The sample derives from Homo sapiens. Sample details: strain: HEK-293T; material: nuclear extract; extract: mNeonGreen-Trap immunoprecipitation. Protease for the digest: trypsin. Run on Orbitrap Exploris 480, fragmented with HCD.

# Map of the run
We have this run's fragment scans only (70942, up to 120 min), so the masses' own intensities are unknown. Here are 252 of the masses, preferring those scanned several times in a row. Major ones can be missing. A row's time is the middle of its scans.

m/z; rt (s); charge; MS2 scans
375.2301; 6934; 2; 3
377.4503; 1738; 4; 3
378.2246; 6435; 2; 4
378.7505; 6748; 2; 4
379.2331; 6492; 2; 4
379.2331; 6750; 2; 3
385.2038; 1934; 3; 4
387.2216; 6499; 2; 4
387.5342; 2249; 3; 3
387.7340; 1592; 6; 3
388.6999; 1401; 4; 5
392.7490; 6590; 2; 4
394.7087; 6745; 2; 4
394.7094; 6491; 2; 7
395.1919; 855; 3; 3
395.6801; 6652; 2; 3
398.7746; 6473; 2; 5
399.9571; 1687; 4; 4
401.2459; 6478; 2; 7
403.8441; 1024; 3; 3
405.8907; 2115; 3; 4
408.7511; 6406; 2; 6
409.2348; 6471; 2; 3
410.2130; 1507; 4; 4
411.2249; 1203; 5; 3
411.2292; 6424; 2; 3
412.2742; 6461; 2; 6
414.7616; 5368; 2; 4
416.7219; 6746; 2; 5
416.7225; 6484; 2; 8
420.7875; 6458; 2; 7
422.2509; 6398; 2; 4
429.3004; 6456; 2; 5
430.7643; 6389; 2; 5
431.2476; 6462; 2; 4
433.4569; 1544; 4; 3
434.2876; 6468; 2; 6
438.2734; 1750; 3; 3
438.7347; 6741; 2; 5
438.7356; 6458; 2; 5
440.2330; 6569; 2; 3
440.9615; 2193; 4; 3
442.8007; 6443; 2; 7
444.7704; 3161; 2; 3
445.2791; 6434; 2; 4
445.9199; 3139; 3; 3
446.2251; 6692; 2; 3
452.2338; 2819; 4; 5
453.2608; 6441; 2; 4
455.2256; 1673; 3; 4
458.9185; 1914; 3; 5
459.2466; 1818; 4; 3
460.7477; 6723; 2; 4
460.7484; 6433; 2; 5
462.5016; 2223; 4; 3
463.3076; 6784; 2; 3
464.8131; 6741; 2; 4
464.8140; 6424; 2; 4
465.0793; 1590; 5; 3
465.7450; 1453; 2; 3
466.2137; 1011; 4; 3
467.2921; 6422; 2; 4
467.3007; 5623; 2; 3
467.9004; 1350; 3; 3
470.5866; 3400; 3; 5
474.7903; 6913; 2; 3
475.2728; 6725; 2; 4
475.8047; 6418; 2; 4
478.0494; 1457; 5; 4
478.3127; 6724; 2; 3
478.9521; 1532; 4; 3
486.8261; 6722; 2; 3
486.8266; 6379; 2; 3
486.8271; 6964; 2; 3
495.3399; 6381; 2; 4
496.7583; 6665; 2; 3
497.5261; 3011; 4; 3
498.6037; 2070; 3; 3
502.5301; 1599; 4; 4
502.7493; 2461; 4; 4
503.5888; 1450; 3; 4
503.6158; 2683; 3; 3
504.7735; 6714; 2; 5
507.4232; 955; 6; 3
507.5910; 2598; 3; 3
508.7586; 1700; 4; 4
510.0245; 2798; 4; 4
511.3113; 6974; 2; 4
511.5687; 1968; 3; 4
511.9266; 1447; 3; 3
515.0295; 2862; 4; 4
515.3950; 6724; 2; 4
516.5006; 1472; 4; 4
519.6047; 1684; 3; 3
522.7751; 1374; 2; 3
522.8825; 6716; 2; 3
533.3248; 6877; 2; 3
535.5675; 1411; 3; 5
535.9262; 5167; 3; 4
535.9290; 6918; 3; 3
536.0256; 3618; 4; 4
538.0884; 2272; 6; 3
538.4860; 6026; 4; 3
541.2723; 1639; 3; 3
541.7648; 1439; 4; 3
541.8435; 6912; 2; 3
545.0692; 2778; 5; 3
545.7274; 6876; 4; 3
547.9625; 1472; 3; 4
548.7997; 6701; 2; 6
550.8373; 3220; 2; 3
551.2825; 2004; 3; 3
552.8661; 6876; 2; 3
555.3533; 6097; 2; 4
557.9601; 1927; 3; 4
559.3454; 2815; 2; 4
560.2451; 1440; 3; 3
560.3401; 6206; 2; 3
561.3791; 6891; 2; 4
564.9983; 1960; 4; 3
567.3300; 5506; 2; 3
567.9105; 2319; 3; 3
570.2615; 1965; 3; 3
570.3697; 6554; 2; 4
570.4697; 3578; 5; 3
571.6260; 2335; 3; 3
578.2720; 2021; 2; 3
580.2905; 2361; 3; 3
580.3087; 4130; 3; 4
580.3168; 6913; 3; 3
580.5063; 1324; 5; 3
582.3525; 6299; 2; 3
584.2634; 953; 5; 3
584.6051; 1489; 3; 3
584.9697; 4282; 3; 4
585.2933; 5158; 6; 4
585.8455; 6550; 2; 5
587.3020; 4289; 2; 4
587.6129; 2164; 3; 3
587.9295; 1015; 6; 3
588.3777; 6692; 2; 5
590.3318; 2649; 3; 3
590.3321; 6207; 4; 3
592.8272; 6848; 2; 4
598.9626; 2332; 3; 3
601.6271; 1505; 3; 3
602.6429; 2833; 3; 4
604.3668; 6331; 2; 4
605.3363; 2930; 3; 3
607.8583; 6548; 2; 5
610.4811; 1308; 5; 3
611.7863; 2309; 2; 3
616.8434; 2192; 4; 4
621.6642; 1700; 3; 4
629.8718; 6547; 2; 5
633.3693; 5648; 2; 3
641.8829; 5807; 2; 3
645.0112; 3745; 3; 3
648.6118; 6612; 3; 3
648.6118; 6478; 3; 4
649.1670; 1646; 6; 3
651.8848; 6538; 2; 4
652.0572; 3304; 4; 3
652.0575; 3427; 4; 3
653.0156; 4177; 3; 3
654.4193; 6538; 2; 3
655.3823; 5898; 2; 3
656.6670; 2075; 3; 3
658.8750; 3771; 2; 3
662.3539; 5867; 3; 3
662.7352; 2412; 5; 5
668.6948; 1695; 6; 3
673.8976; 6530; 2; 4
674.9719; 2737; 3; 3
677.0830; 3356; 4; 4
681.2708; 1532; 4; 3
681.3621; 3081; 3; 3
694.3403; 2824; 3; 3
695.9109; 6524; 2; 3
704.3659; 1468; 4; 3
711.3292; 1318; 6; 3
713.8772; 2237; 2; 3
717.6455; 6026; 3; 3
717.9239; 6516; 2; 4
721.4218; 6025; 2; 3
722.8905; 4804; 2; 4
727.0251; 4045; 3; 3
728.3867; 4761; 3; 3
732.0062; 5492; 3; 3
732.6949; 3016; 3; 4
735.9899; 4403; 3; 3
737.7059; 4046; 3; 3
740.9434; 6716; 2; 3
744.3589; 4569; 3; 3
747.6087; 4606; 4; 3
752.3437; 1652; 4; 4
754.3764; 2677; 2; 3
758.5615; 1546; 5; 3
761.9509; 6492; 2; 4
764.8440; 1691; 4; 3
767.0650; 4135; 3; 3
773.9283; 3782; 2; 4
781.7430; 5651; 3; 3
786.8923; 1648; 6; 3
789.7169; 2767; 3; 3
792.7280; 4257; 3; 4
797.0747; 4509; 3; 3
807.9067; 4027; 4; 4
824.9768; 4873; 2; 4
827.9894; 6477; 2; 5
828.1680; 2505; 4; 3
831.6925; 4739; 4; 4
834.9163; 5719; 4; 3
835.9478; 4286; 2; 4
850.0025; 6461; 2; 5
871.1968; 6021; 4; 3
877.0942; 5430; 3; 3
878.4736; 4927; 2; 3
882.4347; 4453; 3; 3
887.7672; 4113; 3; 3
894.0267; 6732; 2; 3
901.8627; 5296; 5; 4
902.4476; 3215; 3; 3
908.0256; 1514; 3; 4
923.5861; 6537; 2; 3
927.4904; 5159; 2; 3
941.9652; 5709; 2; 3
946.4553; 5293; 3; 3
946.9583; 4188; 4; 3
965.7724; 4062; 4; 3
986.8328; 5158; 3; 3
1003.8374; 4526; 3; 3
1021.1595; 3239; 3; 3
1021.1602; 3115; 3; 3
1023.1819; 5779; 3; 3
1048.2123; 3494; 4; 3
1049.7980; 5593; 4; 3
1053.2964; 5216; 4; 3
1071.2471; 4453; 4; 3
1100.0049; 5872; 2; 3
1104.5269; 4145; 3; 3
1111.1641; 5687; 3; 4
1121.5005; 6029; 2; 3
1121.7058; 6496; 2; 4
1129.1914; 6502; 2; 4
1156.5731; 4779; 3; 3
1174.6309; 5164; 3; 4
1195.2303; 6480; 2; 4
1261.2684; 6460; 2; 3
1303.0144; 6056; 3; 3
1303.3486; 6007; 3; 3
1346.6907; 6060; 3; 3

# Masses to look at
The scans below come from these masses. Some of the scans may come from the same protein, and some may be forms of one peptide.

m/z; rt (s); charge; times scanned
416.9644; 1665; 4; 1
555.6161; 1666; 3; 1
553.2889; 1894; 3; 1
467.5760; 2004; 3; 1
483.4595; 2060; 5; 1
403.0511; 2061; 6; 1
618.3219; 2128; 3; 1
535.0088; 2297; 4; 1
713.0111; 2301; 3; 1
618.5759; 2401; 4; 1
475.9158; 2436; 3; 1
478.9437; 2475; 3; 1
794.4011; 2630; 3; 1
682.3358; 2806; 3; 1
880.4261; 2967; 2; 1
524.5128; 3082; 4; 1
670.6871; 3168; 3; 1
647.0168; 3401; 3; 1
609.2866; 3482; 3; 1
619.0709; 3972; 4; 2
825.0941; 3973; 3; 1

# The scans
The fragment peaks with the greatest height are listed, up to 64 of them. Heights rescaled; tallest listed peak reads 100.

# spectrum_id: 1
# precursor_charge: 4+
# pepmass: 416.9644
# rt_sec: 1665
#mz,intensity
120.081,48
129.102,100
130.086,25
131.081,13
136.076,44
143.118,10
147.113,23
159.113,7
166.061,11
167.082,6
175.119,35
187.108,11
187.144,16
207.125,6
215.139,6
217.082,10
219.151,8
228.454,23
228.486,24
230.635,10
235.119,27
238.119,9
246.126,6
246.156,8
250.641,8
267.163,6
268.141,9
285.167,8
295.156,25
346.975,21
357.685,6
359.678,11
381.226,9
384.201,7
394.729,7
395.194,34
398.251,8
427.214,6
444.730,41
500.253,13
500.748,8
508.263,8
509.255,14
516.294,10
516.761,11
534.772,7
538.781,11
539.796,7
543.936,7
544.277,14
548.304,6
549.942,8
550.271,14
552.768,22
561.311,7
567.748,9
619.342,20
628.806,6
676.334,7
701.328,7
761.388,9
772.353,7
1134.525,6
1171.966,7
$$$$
Assignment: QRLYSEVAEERER
Certainty: 0.99
From: Centrosomal protein of 131 kDa (CEP131, Q9UPN4)
Peak assignments: Y immonium at 136.076, y7++ at 444.730, y1 at 175.119, y6++ at 395.194, y4++ at 295.156, y9++ at 552.768, y8++ at 509.255, y5++ at 359.678, y3++ at 230.635, b3-NH3 at 381.226, b2-NH3 at 268.141, b3 at 398.251, b2 at 285.167, y6-NH3 at 772.353, b4 at 561.311, y5-NH3 at 701.328

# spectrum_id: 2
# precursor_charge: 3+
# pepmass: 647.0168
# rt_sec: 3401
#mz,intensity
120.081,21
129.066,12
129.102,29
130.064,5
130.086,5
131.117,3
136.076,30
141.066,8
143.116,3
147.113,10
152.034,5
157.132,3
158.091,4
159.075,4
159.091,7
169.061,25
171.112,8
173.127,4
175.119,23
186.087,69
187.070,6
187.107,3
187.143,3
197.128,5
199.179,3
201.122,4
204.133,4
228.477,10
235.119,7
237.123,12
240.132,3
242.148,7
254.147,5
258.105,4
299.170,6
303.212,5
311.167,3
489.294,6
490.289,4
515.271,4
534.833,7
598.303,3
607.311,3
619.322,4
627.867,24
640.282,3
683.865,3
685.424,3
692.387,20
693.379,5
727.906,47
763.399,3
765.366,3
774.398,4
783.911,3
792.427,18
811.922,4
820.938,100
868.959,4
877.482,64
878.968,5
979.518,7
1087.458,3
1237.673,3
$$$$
Assignment: GQLGEAEGENLRLQGLVR
Certainty: 0.99
From: Centrosomal protein of 131 kDa (CEP131, Q9UPN4)
Peak assignments: y15++ at 820.938, b2 at 186.087, y16++ at 877.482, y13++ at 727.906, b2-NH3 at 169.061, y11++ at 627.867, y1 at 175.119, y12++ at 692.387, y14++ at 792.427, internal LG at 171.112, internal QL at 242.148, y9++ at 534.833, internal GE at 187.070, b3 at 299.170, a2 at 158.091, y16-NH3++ at 868.959, internal GE-CO at 159.075, y14-NH3++ at 783.911, internal LG-CO at 143.116

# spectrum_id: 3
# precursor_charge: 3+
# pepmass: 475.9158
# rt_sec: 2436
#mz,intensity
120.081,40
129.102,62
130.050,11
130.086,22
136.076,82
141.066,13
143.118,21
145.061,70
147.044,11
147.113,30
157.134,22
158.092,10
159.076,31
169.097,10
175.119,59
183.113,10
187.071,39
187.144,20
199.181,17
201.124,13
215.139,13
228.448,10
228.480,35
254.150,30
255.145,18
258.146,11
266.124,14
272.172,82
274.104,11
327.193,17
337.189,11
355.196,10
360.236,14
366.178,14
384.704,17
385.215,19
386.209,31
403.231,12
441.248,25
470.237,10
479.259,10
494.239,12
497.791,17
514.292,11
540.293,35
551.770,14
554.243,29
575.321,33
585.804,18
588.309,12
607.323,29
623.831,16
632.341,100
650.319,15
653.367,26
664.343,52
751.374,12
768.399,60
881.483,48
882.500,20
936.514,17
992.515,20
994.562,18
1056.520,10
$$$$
Assignment: SGEGTLLDLHQQK
Certainty: 0.99
From: Centrosomal protein of 131 kDa (CEP131, Q9UPN4)
Peak assignments: y11-H2O++ at 632.341, b2 at 145.061, y1-H2O at 129.102, y6 at 768.399, y7 at 881.483, y4 at 540.293, y3-NH3 at 386.209, y1 at 147.113, y5 at 653.367, y7++ at 441.248, y1-NH3 at 130.086, y8 at 994.562, y8++ at 497.791, y5++ at 327.193, y6++ at 384.704, internal DLH at 366.178, y3 at 403.231, y6-NH3 at 751.374, internal DLHQ at 494.239, y2-NH3 at 258.146, b3 at 274.104, internal LDLH at 479.259, p-NH3+++ at 470.237

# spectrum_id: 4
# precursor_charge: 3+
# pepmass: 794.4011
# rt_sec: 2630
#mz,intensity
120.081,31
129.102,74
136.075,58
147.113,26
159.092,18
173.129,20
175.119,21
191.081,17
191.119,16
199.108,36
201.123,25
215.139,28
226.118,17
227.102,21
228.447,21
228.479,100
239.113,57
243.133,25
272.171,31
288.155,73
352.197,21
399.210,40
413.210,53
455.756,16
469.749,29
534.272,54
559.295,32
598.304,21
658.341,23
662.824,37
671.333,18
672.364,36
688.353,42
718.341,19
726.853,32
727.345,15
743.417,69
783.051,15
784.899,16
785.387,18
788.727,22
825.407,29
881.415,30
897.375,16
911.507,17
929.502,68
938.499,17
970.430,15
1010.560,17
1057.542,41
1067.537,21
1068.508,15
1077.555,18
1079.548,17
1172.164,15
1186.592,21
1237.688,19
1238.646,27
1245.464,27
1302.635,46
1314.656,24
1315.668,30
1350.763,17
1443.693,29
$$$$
Assignment: QRFQQHLEQEQWALQQQR
Certainty: 0.99
From: Centrosomal protein of 131 kDa (CEP131, Q9UPN4)
Peak assignments: y6 at 743.417, y7 at 929.502, b8++ at 534.272, b6++ at 413.210, b5 at 688.353, y8 at 1057.542, b10++ at 662.824, y4 at 559.295, b11++ at 726.853, F immonium at 120.081, y10 iso1 at 1315.668, b7++ at 469.749, y11 at 1443.693, b6 at 825.407, y10 at 1314.656, p-NH3+++ at 788.727, y9 at 1186.592, b9++ at 598.304, y1 at 175.119, b8 at 1067.537, b11-NH3++ at 718.341, b5-NH3 at 671.333, W immonium at 159.092, b7 at 938.499

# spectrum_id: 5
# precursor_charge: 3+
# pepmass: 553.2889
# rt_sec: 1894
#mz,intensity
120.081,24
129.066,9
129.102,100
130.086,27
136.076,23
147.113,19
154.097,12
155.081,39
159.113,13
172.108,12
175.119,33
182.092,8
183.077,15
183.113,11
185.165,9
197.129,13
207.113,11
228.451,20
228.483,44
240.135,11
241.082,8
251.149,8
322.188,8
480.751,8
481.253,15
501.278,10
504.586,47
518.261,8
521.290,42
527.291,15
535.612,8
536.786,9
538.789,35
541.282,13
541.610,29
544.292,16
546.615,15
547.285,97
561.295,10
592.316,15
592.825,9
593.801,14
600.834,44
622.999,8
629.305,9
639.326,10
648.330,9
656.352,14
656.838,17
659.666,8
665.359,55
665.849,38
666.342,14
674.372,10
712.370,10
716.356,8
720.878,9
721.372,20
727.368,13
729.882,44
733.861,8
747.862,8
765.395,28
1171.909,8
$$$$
Assignment: QAEELREQLEREK
Certainty: 0.99
From: Centrosomal protein of 131 kDa (CEP131, Q9UPN4)
Peak assignments: y1-H2O at 129.102, p-H2O+++ at 547.285, y10++ at 665.359, y9++ at 600.834, y11++ at 729.882, y12++ at 765.395, y1-NH3 at 130.086, y11-NH3++ at 721.372, y1 at 147.113, y10-NH3++ at 656.838, y8++ at 544.292, b2-NH3 at 183.077, y9-NH3++ at 592.316, internal LREQ at 527.291, y10-H2O++ at 656.352, b6 at 727.368, a2 at 172.108, y4 at 561.295, y5 at 674.372, y11-H2O++ at 720.878, b12-NH3++ at 747.862, b2-H2O at 182.092

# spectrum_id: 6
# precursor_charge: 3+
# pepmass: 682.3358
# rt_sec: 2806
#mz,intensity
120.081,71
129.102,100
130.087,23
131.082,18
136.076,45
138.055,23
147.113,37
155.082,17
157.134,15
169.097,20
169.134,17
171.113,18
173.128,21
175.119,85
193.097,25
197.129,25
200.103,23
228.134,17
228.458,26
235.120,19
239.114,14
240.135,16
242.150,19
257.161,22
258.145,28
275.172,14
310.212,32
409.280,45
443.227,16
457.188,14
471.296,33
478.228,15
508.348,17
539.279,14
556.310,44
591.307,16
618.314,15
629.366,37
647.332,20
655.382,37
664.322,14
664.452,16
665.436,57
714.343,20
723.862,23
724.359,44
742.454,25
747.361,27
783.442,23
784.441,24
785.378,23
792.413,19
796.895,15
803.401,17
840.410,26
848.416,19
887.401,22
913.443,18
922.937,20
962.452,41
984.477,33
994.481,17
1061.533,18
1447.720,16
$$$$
Assignment: ERALEDAQAVNEQLSSER
Certainty: 0.99
From: Centrosomal protein of 131 kDa (CEP131, Q9UPN4)
Peak assignments: y1 at 175.119, y8 at 962.452, b9 at 984.477, b7 at 785.378, b6 at 714.343, y7 at 848.416, b8 at 913.443, y9 at 1061.533, y5 at 591.307, y4 at 478.228
Apparently also in the isolation window: KENALVQMADGNQAQLAM(+15.99)SHLNGHK, 4+, precursor 681.08. Ions: y1 at 147.113, b2 at 258.145, b4 at 443.227, b5 at 556.310, b6 at 655.382, b7 at 783.442, y7 at 792.413

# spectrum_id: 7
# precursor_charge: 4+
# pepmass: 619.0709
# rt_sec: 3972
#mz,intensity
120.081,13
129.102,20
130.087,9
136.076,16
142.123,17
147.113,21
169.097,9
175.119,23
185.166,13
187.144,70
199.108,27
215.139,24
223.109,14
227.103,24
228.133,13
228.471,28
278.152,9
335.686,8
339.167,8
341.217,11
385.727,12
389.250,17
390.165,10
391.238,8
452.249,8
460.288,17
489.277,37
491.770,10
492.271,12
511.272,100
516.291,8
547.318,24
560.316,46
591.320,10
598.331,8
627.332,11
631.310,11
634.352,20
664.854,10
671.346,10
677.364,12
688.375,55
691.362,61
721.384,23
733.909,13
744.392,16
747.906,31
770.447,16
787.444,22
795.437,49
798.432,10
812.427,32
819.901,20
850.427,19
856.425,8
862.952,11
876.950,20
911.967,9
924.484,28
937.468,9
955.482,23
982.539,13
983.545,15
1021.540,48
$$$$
Assignment: QRAELEELRQQLEESSSALTR
Certainty: 0.99
From: Centrosomal protein of 131 kDa (CEP131, Q9UPN4)
Peak assignments: b11++ at 691.362, b13++ at 812.427, b12++ at 747.906, y5 at 547.318, y7 at 721.384, y1 at 175.119, y6 at 634.352, b14++ at 876.950, y8 at 850.427, y3 at 389.250, y4 at 460.288, b10++ at 627.332, b5 at 598.331

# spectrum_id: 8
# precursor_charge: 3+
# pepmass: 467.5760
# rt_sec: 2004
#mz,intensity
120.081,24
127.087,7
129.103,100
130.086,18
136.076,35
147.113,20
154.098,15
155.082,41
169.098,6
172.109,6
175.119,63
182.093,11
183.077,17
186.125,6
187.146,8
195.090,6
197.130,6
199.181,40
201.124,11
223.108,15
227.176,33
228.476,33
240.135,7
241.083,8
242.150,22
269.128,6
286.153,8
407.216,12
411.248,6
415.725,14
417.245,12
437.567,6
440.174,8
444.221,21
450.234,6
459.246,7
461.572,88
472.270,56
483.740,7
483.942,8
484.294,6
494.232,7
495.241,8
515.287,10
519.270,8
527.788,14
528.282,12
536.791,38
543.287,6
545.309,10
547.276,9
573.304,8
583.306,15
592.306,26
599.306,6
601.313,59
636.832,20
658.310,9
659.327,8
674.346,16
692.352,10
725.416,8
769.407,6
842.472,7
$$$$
Against scan 5, this peptide measures about 257.14 Da lighter. Shifted by that mass, divided by the ion's charge: that scan's y8++ to 415.725 (y6++ here), y9++ to 472.270 (y7++ here), y10++ to 536.791 (y8++ here), y11++ to 601.313 (y9++ here), y12++ to 636.832 (y10++ here).
Assignment: QAEELREQLER
Certainty: 0.99
From: Centrosomal protein of 131 kDa (CEP131, Q9UPN4)
Peak assignments: p-H2O+++ at 461.572, y1 at 175.119, y9++ at 601.313, y7++ at 472.270, y8++ at 536.791, y9-H2O++ at 592.306, internal QL at 242.150, y10++ at 636.832, b2-NH3 at 183.077, y5 at 674.346, y8-H2O++ at 527.788, y6++ at 415.725, y3 at 417.245, y4-NH3 at 528.282, y6-NH3++ at 407.216, b2-H2O at 182.093, y4 at 545.309, y2-H2O at 286.153, b4-H2O at 440.174, b8-H2O++ at 483.740, a2 at 172.109

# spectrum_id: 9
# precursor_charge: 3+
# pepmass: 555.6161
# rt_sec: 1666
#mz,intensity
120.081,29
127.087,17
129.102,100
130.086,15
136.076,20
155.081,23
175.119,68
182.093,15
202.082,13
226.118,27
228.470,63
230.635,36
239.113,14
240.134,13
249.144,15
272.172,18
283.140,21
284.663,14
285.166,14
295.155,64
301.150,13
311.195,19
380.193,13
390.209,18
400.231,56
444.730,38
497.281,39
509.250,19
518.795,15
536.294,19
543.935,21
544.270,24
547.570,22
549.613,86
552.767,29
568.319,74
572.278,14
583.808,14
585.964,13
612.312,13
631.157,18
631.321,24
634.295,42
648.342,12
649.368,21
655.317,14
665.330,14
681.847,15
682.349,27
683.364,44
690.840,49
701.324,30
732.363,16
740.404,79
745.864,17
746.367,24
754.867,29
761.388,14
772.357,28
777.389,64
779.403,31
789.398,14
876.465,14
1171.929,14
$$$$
Same neutral mass as scan 1, at another charge and at about the same time. Recurring here: that scan's b2, y1, y3++, y4++, y7++, y8++ and y9++.
Assignment: QRLYSEVAEERER
Certainty: 0.99
From: Centrosomal protein of 131 kDa (CEP131, Q9UPN4)
Peak assignments: p-H2O+++ at 549.613, y1 at 175.119, y4++ at 295.155, b6 at 777.389, y11++ at 690.840, y10++ at 634.295, y7++ at 444.730, y3++ at 230.635, y5-NH3 at 701.324, y9++ at 552.767, y6-NH3 at 772.357, b5-NH3 at 631.321, b12++ iso1 at 746.367, Y immonium at 136.076, y8++ at 509.250, b12++ at 745.864, b2 at 285.166, b7 at 876.465, y4-NH3 at 572.278, b6-H2O++ at 380.193, b5 at 648.342

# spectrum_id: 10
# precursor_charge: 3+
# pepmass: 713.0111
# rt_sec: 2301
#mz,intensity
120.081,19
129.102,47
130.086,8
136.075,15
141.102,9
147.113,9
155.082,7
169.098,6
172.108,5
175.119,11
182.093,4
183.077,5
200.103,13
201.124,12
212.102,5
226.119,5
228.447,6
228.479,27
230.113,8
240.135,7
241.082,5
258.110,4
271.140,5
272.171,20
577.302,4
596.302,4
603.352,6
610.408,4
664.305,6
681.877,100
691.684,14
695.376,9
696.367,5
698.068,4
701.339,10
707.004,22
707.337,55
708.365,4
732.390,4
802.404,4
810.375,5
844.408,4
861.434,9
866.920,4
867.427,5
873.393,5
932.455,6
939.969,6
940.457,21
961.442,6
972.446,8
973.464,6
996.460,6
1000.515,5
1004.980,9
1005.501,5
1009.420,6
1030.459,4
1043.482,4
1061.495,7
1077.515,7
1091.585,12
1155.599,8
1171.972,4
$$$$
Assignment: QEFEDRLAASEEETRQAK
Certainty: 0.99
From: Centrosomal protein of 131 kDa (CEP131, Q9UPN4)
Peak assignments: p-NH3+++ at 707.337, y1-H2O at 129.102, p-H2O+++ at 707.004, y16++ at 940.457, F immonium at 120.081, y2-NH3 at 201.124, y7 at 861.434, y1 at 147.113, y17++ at 1004.980, b8-NH3 at 972.446, y1-NH3 at 130.086, a2 at 230.113, y9 at 1077.515, y5 at 603.352, y8-NH3 at 973.464, y17-NH3++ at 996.460, b2-NH3 at 241.082, y15++ iso1 at 867.427, y14++ at 802.404, b2 at 258.110, y6 at 732.390, b9-NH3 at 1043.482, y7-NH3 at 844.408, y15++ at 866.920

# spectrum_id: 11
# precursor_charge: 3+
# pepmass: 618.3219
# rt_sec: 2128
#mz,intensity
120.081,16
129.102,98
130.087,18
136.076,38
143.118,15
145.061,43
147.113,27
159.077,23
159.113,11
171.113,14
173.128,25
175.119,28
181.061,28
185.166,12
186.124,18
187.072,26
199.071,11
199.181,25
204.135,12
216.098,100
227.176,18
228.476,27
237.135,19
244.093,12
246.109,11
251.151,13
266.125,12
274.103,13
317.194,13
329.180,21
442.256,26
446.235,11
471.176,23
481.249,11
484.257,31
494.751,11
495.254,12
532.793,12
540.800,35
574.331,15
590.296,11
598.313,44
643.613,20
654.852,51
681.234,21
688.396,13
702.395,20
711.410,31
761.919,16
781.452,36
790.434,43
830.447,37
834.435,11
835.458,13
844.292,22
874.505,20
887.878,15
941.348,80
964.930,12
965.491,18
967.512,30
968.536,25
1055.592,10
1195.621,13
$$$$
Against scan 3, the neutral mass is about 427.22 Da heavier. Recurring here: scan 3's b2 and b3. Moved by the same mass, divided by the ion's charge: that scan's y1 to 574.331 (y5 here), y3 to 830.447 (y7 here), y4 to 967.512 (y8 here), y5++ to 540.800 (y9++ here), y6 to 1195.621 (y10 here).
Assignment: SGEGTLLDLHQQKEAAR
Certainty: 0.99
From: Centrosomal protein of 131 kDa (CEP131, Q9UPN4)
Peak assignments: y11++ at 654.852, y10++ at 598.313, y14++ at 790.434, b2 at 145.061, y7 at 830.447, y9++ at 540.800, y8++ at 484.257, y8 at 967.512, y1 at 175.119, internal KEA at 329.180, y6 at 702.395, y13++ at 761.919, y5 at 574.331, y3 at 317.194, y10 at 1195.621, b3 at 274.103, internal GEG at 244.093, y4 at 446.235, a3 at 246.109

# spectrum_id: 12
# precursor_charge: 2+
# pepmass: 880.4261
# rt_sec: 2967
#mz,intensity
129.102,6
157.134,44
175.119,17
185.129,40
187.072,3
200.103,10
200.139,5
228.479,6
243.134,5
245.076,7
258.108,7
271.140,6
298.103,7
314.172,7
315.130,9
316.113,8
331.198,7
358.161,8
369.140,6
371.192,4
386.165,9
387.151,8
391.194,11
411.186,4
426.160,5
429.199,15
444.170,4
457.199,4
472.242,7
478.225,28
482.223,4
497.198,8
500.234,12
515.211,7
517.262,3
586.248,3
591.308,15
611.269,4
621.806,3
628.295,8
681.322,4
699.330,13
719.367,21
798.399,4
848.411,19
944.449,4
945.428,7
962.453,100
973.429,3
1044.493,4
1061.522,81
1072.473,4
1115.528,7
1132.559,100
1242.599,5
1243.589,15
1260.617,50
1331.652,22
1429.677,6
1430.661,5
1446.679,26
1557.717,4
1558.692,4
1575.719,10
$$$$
Against scan 6, the neutral mass is about 285.15 Da lighter. Shared peaks include scan 6's y1, y4, y5, y7, y8 and y9. Shifted by that mass: scan 6's b6 to 429.199 (b4 here), b7 to 500.234 (b5 here), b8 to 628.295 (b6 here), b9 to 699.330 (b7 here).
Assignment: ALEDAQAVNEQLSSER
Certainty: 0.99
From: Centrosomal protein of 131 kDa (CEP131, Q9UPN4)
Peak assignments: y8 at 962.453, y10 at 1132.559, y9 at 1061.522, y11 at 1260.617, a2 at 157.134, b2 at 185.129, y4 at 478.225, y13 at 1446.679, y12 at 1331.652, y6 at 719.367, y7 at 848.411, y1 at 175.119, y11-NH3 at 1243.589, y5 at 591.308, b4 at 429.199, b7 at 699.330, b5 at 500.234, y3 at 391.194, y14 at 1575.719, internal AQ at 200.103, internal DAQ at 315.130, internal DAQA at 386.165, b6 at 628.295, internal EDA at 316.113, internal LED at 358.161, y8-NH3 at 945.428, internal ED at 245.076, a5 at 472.242, y10-NH3 at 1115.528, b3 at 314.172, internal EDA-H2O at 298.103, internal EQ at 258.108, internal AQA at 271.140, internal LE at 243.134, y11-H2O at 1242.599, y9-NH3 at 1044.493, y14-NH3 at 1558.692, b5-H2O at 482.223, internal EDAQ at 444.170, b6-NH3 at 611.269, b4-H2O at 411.186, b7-H2O at 681.322, b8 at 798.399, y8-H2O at 944.449, y14-H2O at 1557.717, internal EQL at 371.192, y11-H2O++ at 621.806, internal DA at 187.072

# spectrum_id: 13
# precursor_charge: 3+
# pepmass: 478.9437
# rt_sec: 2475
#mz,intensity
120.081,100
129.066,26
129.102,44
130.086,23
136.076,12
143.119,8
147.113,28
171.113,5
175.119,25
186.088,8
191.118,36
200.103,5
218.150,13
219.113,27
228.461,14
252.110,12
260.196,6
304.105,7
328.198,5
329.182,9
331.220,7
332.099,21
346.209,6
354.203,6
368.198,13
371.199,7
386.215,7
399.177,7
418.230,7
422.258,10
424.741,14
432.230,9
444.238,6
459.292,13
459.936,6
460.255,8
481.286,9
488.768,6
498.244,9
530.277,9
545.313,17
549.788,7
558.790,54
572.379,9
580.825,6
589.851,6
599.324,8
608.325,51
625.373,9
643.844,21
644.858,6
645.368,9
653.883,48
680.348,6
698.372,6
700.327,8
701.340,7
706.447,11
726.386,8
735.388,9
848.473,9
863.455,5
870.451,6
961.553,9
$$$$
Assignment: GAGAARLEHLLQAK
Certainty: 0.99
From: Centrosomal protein of 131 kDa (CEP131, Q9UPN4)
Peak assignments: y12++ at 653.883, y1-H2O at 129.102, y1 at 147.113, b2 at 129.066, y1-NH3 at 130.086, b11++ at 545.313, y2 at 218.150, y4 at 459.292, y3-NH3 at 329.182, y5 at 572.379, y12-NH3++ at 645.368, y11++ at 625.373, b9++ at 432.230, b8 at 726.386, b3 at 186.088, y13+++ at 459.936, y10++ at 589.851, y3 at 346.209, b13++ at 644.858, b10++ at 488.768, internal AGA at 200.103, b9 at 863.455, y3-H2O at 328.198

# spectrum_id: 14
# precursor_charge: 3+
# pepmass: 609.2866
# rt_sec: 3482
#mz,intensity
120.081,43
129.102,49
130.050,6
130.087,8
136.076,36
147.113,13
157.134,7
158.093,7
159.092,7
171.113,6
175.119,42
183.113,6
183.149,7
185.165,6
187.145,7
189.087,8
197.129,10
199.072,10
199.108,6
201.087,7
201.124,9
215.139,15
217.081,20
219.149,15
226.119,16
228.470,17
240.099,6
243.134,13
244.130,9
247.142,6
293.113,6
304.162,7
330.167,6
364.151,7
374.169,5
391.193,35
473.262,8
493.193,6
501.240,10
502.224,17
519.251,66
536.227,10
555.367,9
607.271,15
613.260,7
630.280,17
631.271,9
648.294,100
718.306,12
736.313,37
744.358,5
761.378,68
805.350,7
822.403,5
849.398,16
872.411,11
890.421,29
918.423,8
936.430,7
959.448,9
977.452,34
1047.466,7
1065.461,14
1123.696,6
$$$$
Assignment: DKYEAELSELEQSER
Certainty: 0.98
From: Centrosomal protein of 131 kDa (CEP131, Q9UPN4)
Peak assignments: y5 at 648.294, y6 at 761.378, y4 at 519.251, y1 at 175.119, b6 at 736.313, Y immonium at 136.076, y3 at 391.193, y8 at 977.452, y7 at 890.421, internal SE at 217.081, y4-NH3 at 502.224, y5-H2O at 630.280, b2-H2O at 226.119, b7 at 849.398, b5 at 607.271, internal EL-CO at 215.139, internal EL at 243.134, b6-H2O at 718.306, y7-H2O at 872.411, internal SE-H2O at 199.072, y4-H2O at 501.240, b2 at 244.130, internal LS at 201.124, y5-NH3 at 631.271, y8-H2O at 959.448, internal SE-CO at 189.087, b8-H2O at 918.423, y1-NH3 at 158.093, b8 at 936.430, internal YEA at 364.151, b9-H2O at 1047.466, internal EA at 201.087, y2 at 304.162, internal LS-H2O at 183.113, internal ELS at 330.167, internal YE at 293.113, internal YEAE at 493.193, y6-NH3 at 744.358, y3-NH3 at 374.169

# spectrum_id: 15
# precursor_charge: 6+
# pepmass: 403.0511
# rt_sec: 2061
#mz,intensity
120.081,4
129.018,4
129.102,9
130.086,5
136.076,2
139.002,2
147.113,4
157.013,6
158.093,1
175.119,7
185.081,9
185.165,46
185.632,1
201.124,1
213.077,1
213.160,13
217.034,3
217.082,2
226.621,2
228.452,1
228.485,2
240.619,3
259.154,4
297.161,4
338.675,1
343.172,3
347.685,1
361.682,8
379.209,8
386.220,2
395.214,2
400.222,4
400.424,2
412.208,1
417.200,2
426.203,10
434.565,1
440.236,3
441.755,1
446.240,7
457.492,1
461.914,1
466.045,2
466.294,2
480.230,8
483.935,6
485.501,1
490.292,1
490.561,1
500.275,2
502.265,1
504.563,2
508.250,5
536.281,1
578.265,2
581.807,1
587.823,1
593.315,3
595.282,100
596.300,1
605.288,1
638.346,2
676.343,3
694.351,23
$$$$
Assignment: RADHLEELLEQHRRPTPSTK
Certainty: 0.90
From: Centrosomal protein of 131 kDa (CEP131, Q9UPN4)
Peak assignments: b7++ at 426.203, y1-H2O at 129.102, b4 at 480.230, b6++ at 361.682, y11+++ at 446.240, y12+++ at 483.935, y1-NH3 at 130.086, y1 at 147.113, b5++ at 297.161, b4++ at 240.619, b3 at 343.172, b5 at 593.315, b7-H2O++ at 417.200

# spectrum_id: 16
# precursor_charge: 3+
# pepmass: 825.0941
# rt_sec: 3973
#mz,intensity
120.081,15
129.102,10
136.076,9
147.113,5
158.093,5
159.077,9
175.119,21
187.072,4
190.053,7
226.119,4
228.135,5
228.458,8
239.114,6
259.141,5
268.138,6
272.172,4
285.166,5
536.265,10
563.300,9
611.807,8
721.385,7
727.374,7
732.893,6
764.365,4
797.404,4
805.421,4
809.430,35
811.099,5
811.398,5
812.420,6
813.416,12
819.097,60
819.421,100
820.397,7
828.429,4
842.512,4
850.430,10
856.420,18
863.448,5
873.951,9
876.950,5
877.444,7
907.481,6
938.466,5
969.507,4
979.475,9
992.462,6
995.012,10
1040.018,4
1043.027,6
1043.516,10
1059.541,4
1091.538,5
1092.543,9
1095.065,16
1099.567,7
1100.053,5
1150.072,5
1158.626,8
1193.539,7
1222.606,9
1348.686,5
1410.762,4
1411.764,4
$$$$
The same neutral mass as scan 7, in a different charge state and at about the same time. The peaks in common include scan 7's b13++, b14++, y1, y7 and y8.
Assignment: QRAELEELRQQLEESSSALTR
Certainty: 0.99
From: Centrosomal protein of 131 kDa (CEP131, Q9UPN4)
Peak assignments: p-NH3+++ at 819.421, p-H2O+++ at 819.097, y14++ at 809.430, y1 at 175.119, b7 at 856.420, y19++ at 1095.065, y17++ at 995.012, y8 at 850.430, y9 at 979.475, internal SA at 159.077, y15++ at 873.951, b9++ at 563.300, y10 at 1092.543, y7 at 721.385, b6 at 727.374, b19++ at 1099.567, b13++ at 812.420, b18++ at 1043.027, b2-NH3 at 268.138, y2-NH3 at 259.141, y1-NH3 at 158.093, b20++ at 1150.072, y16++ at 938.466, b14++ at 876.950, y12 at 1348.686, b2 at 285.166, y18++ at 1059.541, b8 at 969.507

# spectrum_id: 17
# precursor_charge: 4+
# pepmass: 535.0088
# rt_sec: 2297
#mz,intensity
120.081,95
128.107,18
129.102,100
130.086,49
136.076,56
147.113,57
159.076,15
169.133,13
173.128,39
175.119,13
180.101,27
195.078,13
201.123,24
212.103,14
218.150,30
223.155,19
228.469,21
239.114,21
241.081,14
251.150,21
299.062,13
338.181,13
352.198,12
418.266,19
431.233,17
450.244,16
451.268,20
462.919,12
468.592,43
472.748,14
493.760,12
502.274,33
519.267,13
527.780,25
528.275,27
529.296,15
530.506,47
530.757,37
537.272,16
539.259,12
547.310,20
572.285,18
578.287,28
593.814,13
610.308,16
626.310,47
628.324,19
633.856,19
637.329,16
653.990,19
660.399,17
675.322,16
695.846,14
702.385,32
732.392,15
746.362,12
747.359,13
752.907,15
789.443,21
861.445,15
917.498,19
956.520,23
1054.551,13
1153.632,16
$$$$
Same neutral mass as scan 10, in a different charge state and at about the same time. Recurring here: scan 10's y1, y6 and y7.
Assignment: QEFEDRLAASEEETRQAK
Certainty: 0.90
From: Centrosomal protein of 131 kDa (CEP131, Q9UPN4)
Peak assignments: y1-H2O at 129.102, F immonium at 120.081, y1 at 147.113, y1-NH3 at 130.086, p-H2O++++ at 530.506, b9++ at 530.757, y2 at 218.150, y15+++ at 578.287, y2-NH3 at 201.123, y11++ at 610.308, y6 at 732.392, y7 at 861.445, b2-NH3 at 241.081, y9++ at 539.259

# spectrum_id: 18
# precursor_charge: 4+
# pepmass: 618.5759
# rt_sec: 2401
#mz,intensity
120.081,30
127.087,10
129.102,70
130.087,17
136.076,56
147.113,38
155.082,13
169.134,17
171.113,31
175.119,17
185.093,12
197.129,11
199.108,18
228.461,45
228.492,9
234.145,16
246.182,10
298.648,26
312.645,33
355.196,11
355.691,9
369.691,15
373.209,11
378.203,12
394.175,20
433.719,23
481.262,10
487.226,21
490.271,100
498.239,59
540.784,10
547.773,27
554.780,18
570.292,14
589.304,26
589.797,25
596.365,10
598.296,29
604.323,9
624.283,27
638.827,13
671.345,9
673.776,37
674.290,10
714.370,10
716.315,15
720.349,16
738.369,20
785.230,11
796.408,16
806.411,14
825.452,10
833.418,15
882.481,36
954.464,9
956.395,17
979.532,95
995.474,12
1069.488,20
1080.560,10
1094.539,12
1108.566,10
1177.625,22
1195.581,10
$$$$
Assignment: VPGMRQPAQELSPTPGGTAHQALK
Certainty: 0.90
From: Centrosomal protein of 131 kDa (CEP131, Q9UPN4)
Peak assignments: y10++ at 490.271, y10 at 979.532, y1-H2O at 129.102, y1 at 147.113, y9 at 882.481, b10++ at 547.773, y12 at 1177.625, b14-NH3++ at 738.369, y1-NH3 at 130.087, a2 at 169.134, b12-H2O++ at 638.827, b10 at 1094.539, b2 at 197.129, y11++ at 540.784, y10-H2O++ at 481.262, y8 at 825.452, b21+++ at 714.370, b11++ at 604.323

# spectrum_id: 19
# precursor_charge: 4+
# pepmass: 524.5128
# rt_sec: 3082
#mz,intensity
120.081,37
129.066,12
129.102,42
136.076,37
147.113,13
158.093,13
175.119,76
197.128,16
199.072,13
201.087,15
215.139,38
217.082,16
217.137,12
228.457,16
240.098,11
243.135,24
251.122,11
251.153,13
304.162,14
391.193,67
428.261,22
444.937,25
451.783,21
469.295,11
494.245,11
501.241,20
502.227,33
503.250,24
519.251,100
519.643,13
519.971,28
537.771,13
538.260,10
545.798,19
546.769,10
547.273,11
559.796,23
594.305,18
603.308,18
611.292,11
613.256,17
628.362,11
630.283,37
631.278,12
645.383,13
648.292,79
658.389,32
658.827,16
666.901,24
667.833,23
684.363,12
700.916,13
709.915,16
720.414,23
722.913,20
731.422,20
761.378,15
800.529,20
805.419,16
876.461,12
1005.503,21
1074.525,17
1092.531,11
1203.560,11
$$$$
Relative to scan 14, this peptide measures about 269.18 Da heavier. Shared peaks include that scan's y1, y2, y3, y4, y5 and y6. Moved by the same mass: that scan's b5 to 876.461 (b7 here), b6 to 1005.503 (b8 here).
Assignment: LRDKYEAELSELEQSER
Certainty: 0.99
From: Centrosomal protein of 131 kDa (CEP131, Q9UPN4)
Peak assignments: y4 at 519.251, y5 at 648.292, y1 at 175.119, y3 at 391.193, internal EL-CO at 215.139, Y immonium at 136.076, y5-H2O at 630.283, y4-NH3 at 502.227, b8++ at 503.250, internal EL at 243.135, b9++ at 559.796, b11++ at 667.833, b8 at 1005.503, y4-H2O at 501.241, b10-H2O++ at 594.305, b10++ at 603.308, b6 at 805.419, internal SE at 217.082, b11-H2O++ at 658.827, y6 at 761.378, internal EA at 201.087, y2 at 304.162, internal SE-H2O at 199.072, y1-NH3 at 158.093, b7 at 876.461, b8-H2O++ at 494.245, y4-H2O++ at 251.122

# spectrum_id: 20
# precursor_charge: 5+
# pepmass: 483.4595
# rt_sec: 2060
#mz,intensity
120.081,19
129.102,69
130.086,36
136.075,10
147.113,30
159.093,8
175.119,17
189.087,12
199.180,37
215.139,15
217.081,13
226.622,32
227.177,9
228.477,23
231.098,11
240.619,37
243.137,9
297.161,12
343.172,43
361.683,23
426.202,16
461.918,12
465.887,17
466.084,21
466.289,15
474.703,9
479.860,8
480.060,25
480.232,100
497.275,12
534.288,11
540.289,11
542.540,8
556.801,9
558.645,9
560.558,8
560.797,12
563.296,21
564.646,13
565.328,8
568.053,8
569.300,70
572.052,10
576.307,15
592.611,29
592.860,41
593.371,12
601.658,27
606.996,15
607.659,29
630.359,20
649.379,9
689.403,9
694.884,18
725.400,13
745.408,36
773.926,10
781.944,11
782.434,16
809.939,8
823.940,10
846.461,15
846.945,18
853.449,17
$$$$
Same neutral mass as scan 15, in a different charge state and at about the same time. Shared peaks include scan 15's b3, b4, b4++, b5++, b6++, b7++ and y1.
Assignment: RADHLEELLEQHRRPTPSTK
Certainty: 0.90
From: Centrosomal protein of 131 kDa (CEP131, Q9UPN4)
Peak assignments: b4 at 480.232, y1-H2O at 129.102, b3 at 343.172, b4++ at 240.619, y1-NH3 at 130.086, y1 at 147.113, y15+++ at 607.659, b6++ at 361.683, b7++ at 426.202, y14++ at 846.461, y14+++ at 564.646, y12++ at 725.400, b5++ at 297.161, y13++ at 781.944, y3-H2O++ at 159.093, p-H2O^5 at 479.860

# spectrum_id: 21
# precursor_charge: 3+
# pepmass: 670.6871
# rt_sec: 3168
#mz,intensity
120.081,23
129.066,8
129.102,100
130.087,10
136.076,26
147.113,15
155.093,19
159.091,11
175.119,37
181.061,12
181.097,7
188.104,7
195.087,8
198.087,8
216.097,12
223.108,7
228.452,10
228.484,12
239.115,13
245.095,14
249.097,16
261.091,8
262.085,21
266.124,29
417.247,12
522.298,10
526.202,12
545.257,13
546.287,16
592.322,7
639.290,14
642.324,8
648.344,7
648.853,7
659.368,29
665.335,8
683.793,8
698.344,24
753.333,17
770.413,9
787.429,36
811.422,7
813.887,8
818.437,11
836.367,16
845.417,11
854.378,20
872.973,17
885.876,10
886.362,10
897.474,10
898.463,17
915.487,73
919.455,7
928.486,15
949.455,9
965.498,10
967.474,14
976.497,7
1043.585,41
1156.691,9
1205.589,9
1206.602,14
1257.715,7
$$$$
Assignment: HQMELNTLKQQLELER
Certainty: 0.99
From: Centrosomal protein of 131 kDa (CEP131, Q9UPN4)
Peak assignments: y7 at 915.487, y8 at 1043.585, y1 at 175.119, y6 at 787.429, y5 at 659.368, b2 at 266.124, b7 at 854.378, y14++ at 872.973, y7-NH3 at 898.463, b6 at 753.333, b2-NH3 at 249.097, b7-H2O at 836.367, y4 at 546.287, y15-NH3++ at 928.486, b5 at 639.290, b10-NH3 at 1206.602, b8 at 967.474, internal NT at 216.097, b4 at 526.202, y3 at 417.247, y8++ at 522.298, y7-H2O at 897.474, b8-H2O at 949.455, b10-H2O at 1205.589, y6-NH3 at 770.413, internal NT-H2O at 198.087, internal ME at 261.091, y10 at 1257.715, internal NT-CO at 188.104

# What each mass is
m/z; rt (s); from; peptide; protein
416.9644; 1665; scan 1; QRLYSEVAEERER; CEP131
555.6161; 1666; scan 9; QRLYSEVAEERER; CEP131
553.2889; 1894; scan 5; QAEELREQLEREK; CEP131
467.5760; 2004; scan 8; QAEELREQLER; CEP131
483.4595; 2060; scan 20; RADHLEELLEQHRRPTPSTK; CEP131
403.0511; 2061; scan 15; RADHLEELLEQHRRPTPSTK; CEP131
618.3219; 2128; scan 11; SGEGTLLDLHQQKEAAR; CEP131
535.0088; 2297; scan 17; QEFEDRLAASEEETRQAK; CEP131
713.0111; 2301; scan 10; QEFEDRLAASEEETRQAK; CEP131
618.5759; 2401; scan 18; VPGMRQPAQELSPTPGGTAHQALK; CEP131
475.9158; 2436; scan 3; SGEGTLLDLHQQK; CEP131
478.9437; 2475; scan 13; GAGAARLEHLLQAK; CEP131
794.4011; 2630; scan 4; QRFQQHLEQEQWALQQQR; CEP131
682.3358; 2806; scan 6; ERALEDAQAVNEQLSSER; CEP131
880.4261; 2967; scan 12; ALEDAQAVNEQLSSER; CEP131
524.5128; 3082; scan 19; LRDKYEAELSELEQSER; CEP131
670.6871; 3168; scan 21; HQMELNTLKQQLELER; CEP131
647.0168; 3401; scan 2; GQLGEAEGENLRLQGLVR; CEP131
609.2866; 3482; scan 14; DKYEAELSELEQSER; CEP131
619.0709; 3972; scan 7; QRAELEELRQQLEESSSALTR; CEP131
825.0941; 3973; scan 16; QRAELEELRQQLEESSSALTR; CEP131

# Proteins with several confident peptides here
- Scans 1, 2, 3, 4, 5, 6, 7, 8, 9, 10, 11, 12, 13, 14, 15, 16, 17, 18, 19, 20 and 21: 17 peptides of Centrosomal protein of 131 kDa (CEP131, Q9UPN4). These scans cover residues 287-300, 308-324, 370-393, 751-763, 776-806, 814-834, 851-866, 929-945, 956-973, 976-993, 1002-1019 and 1064-1083 of its 1083 residues.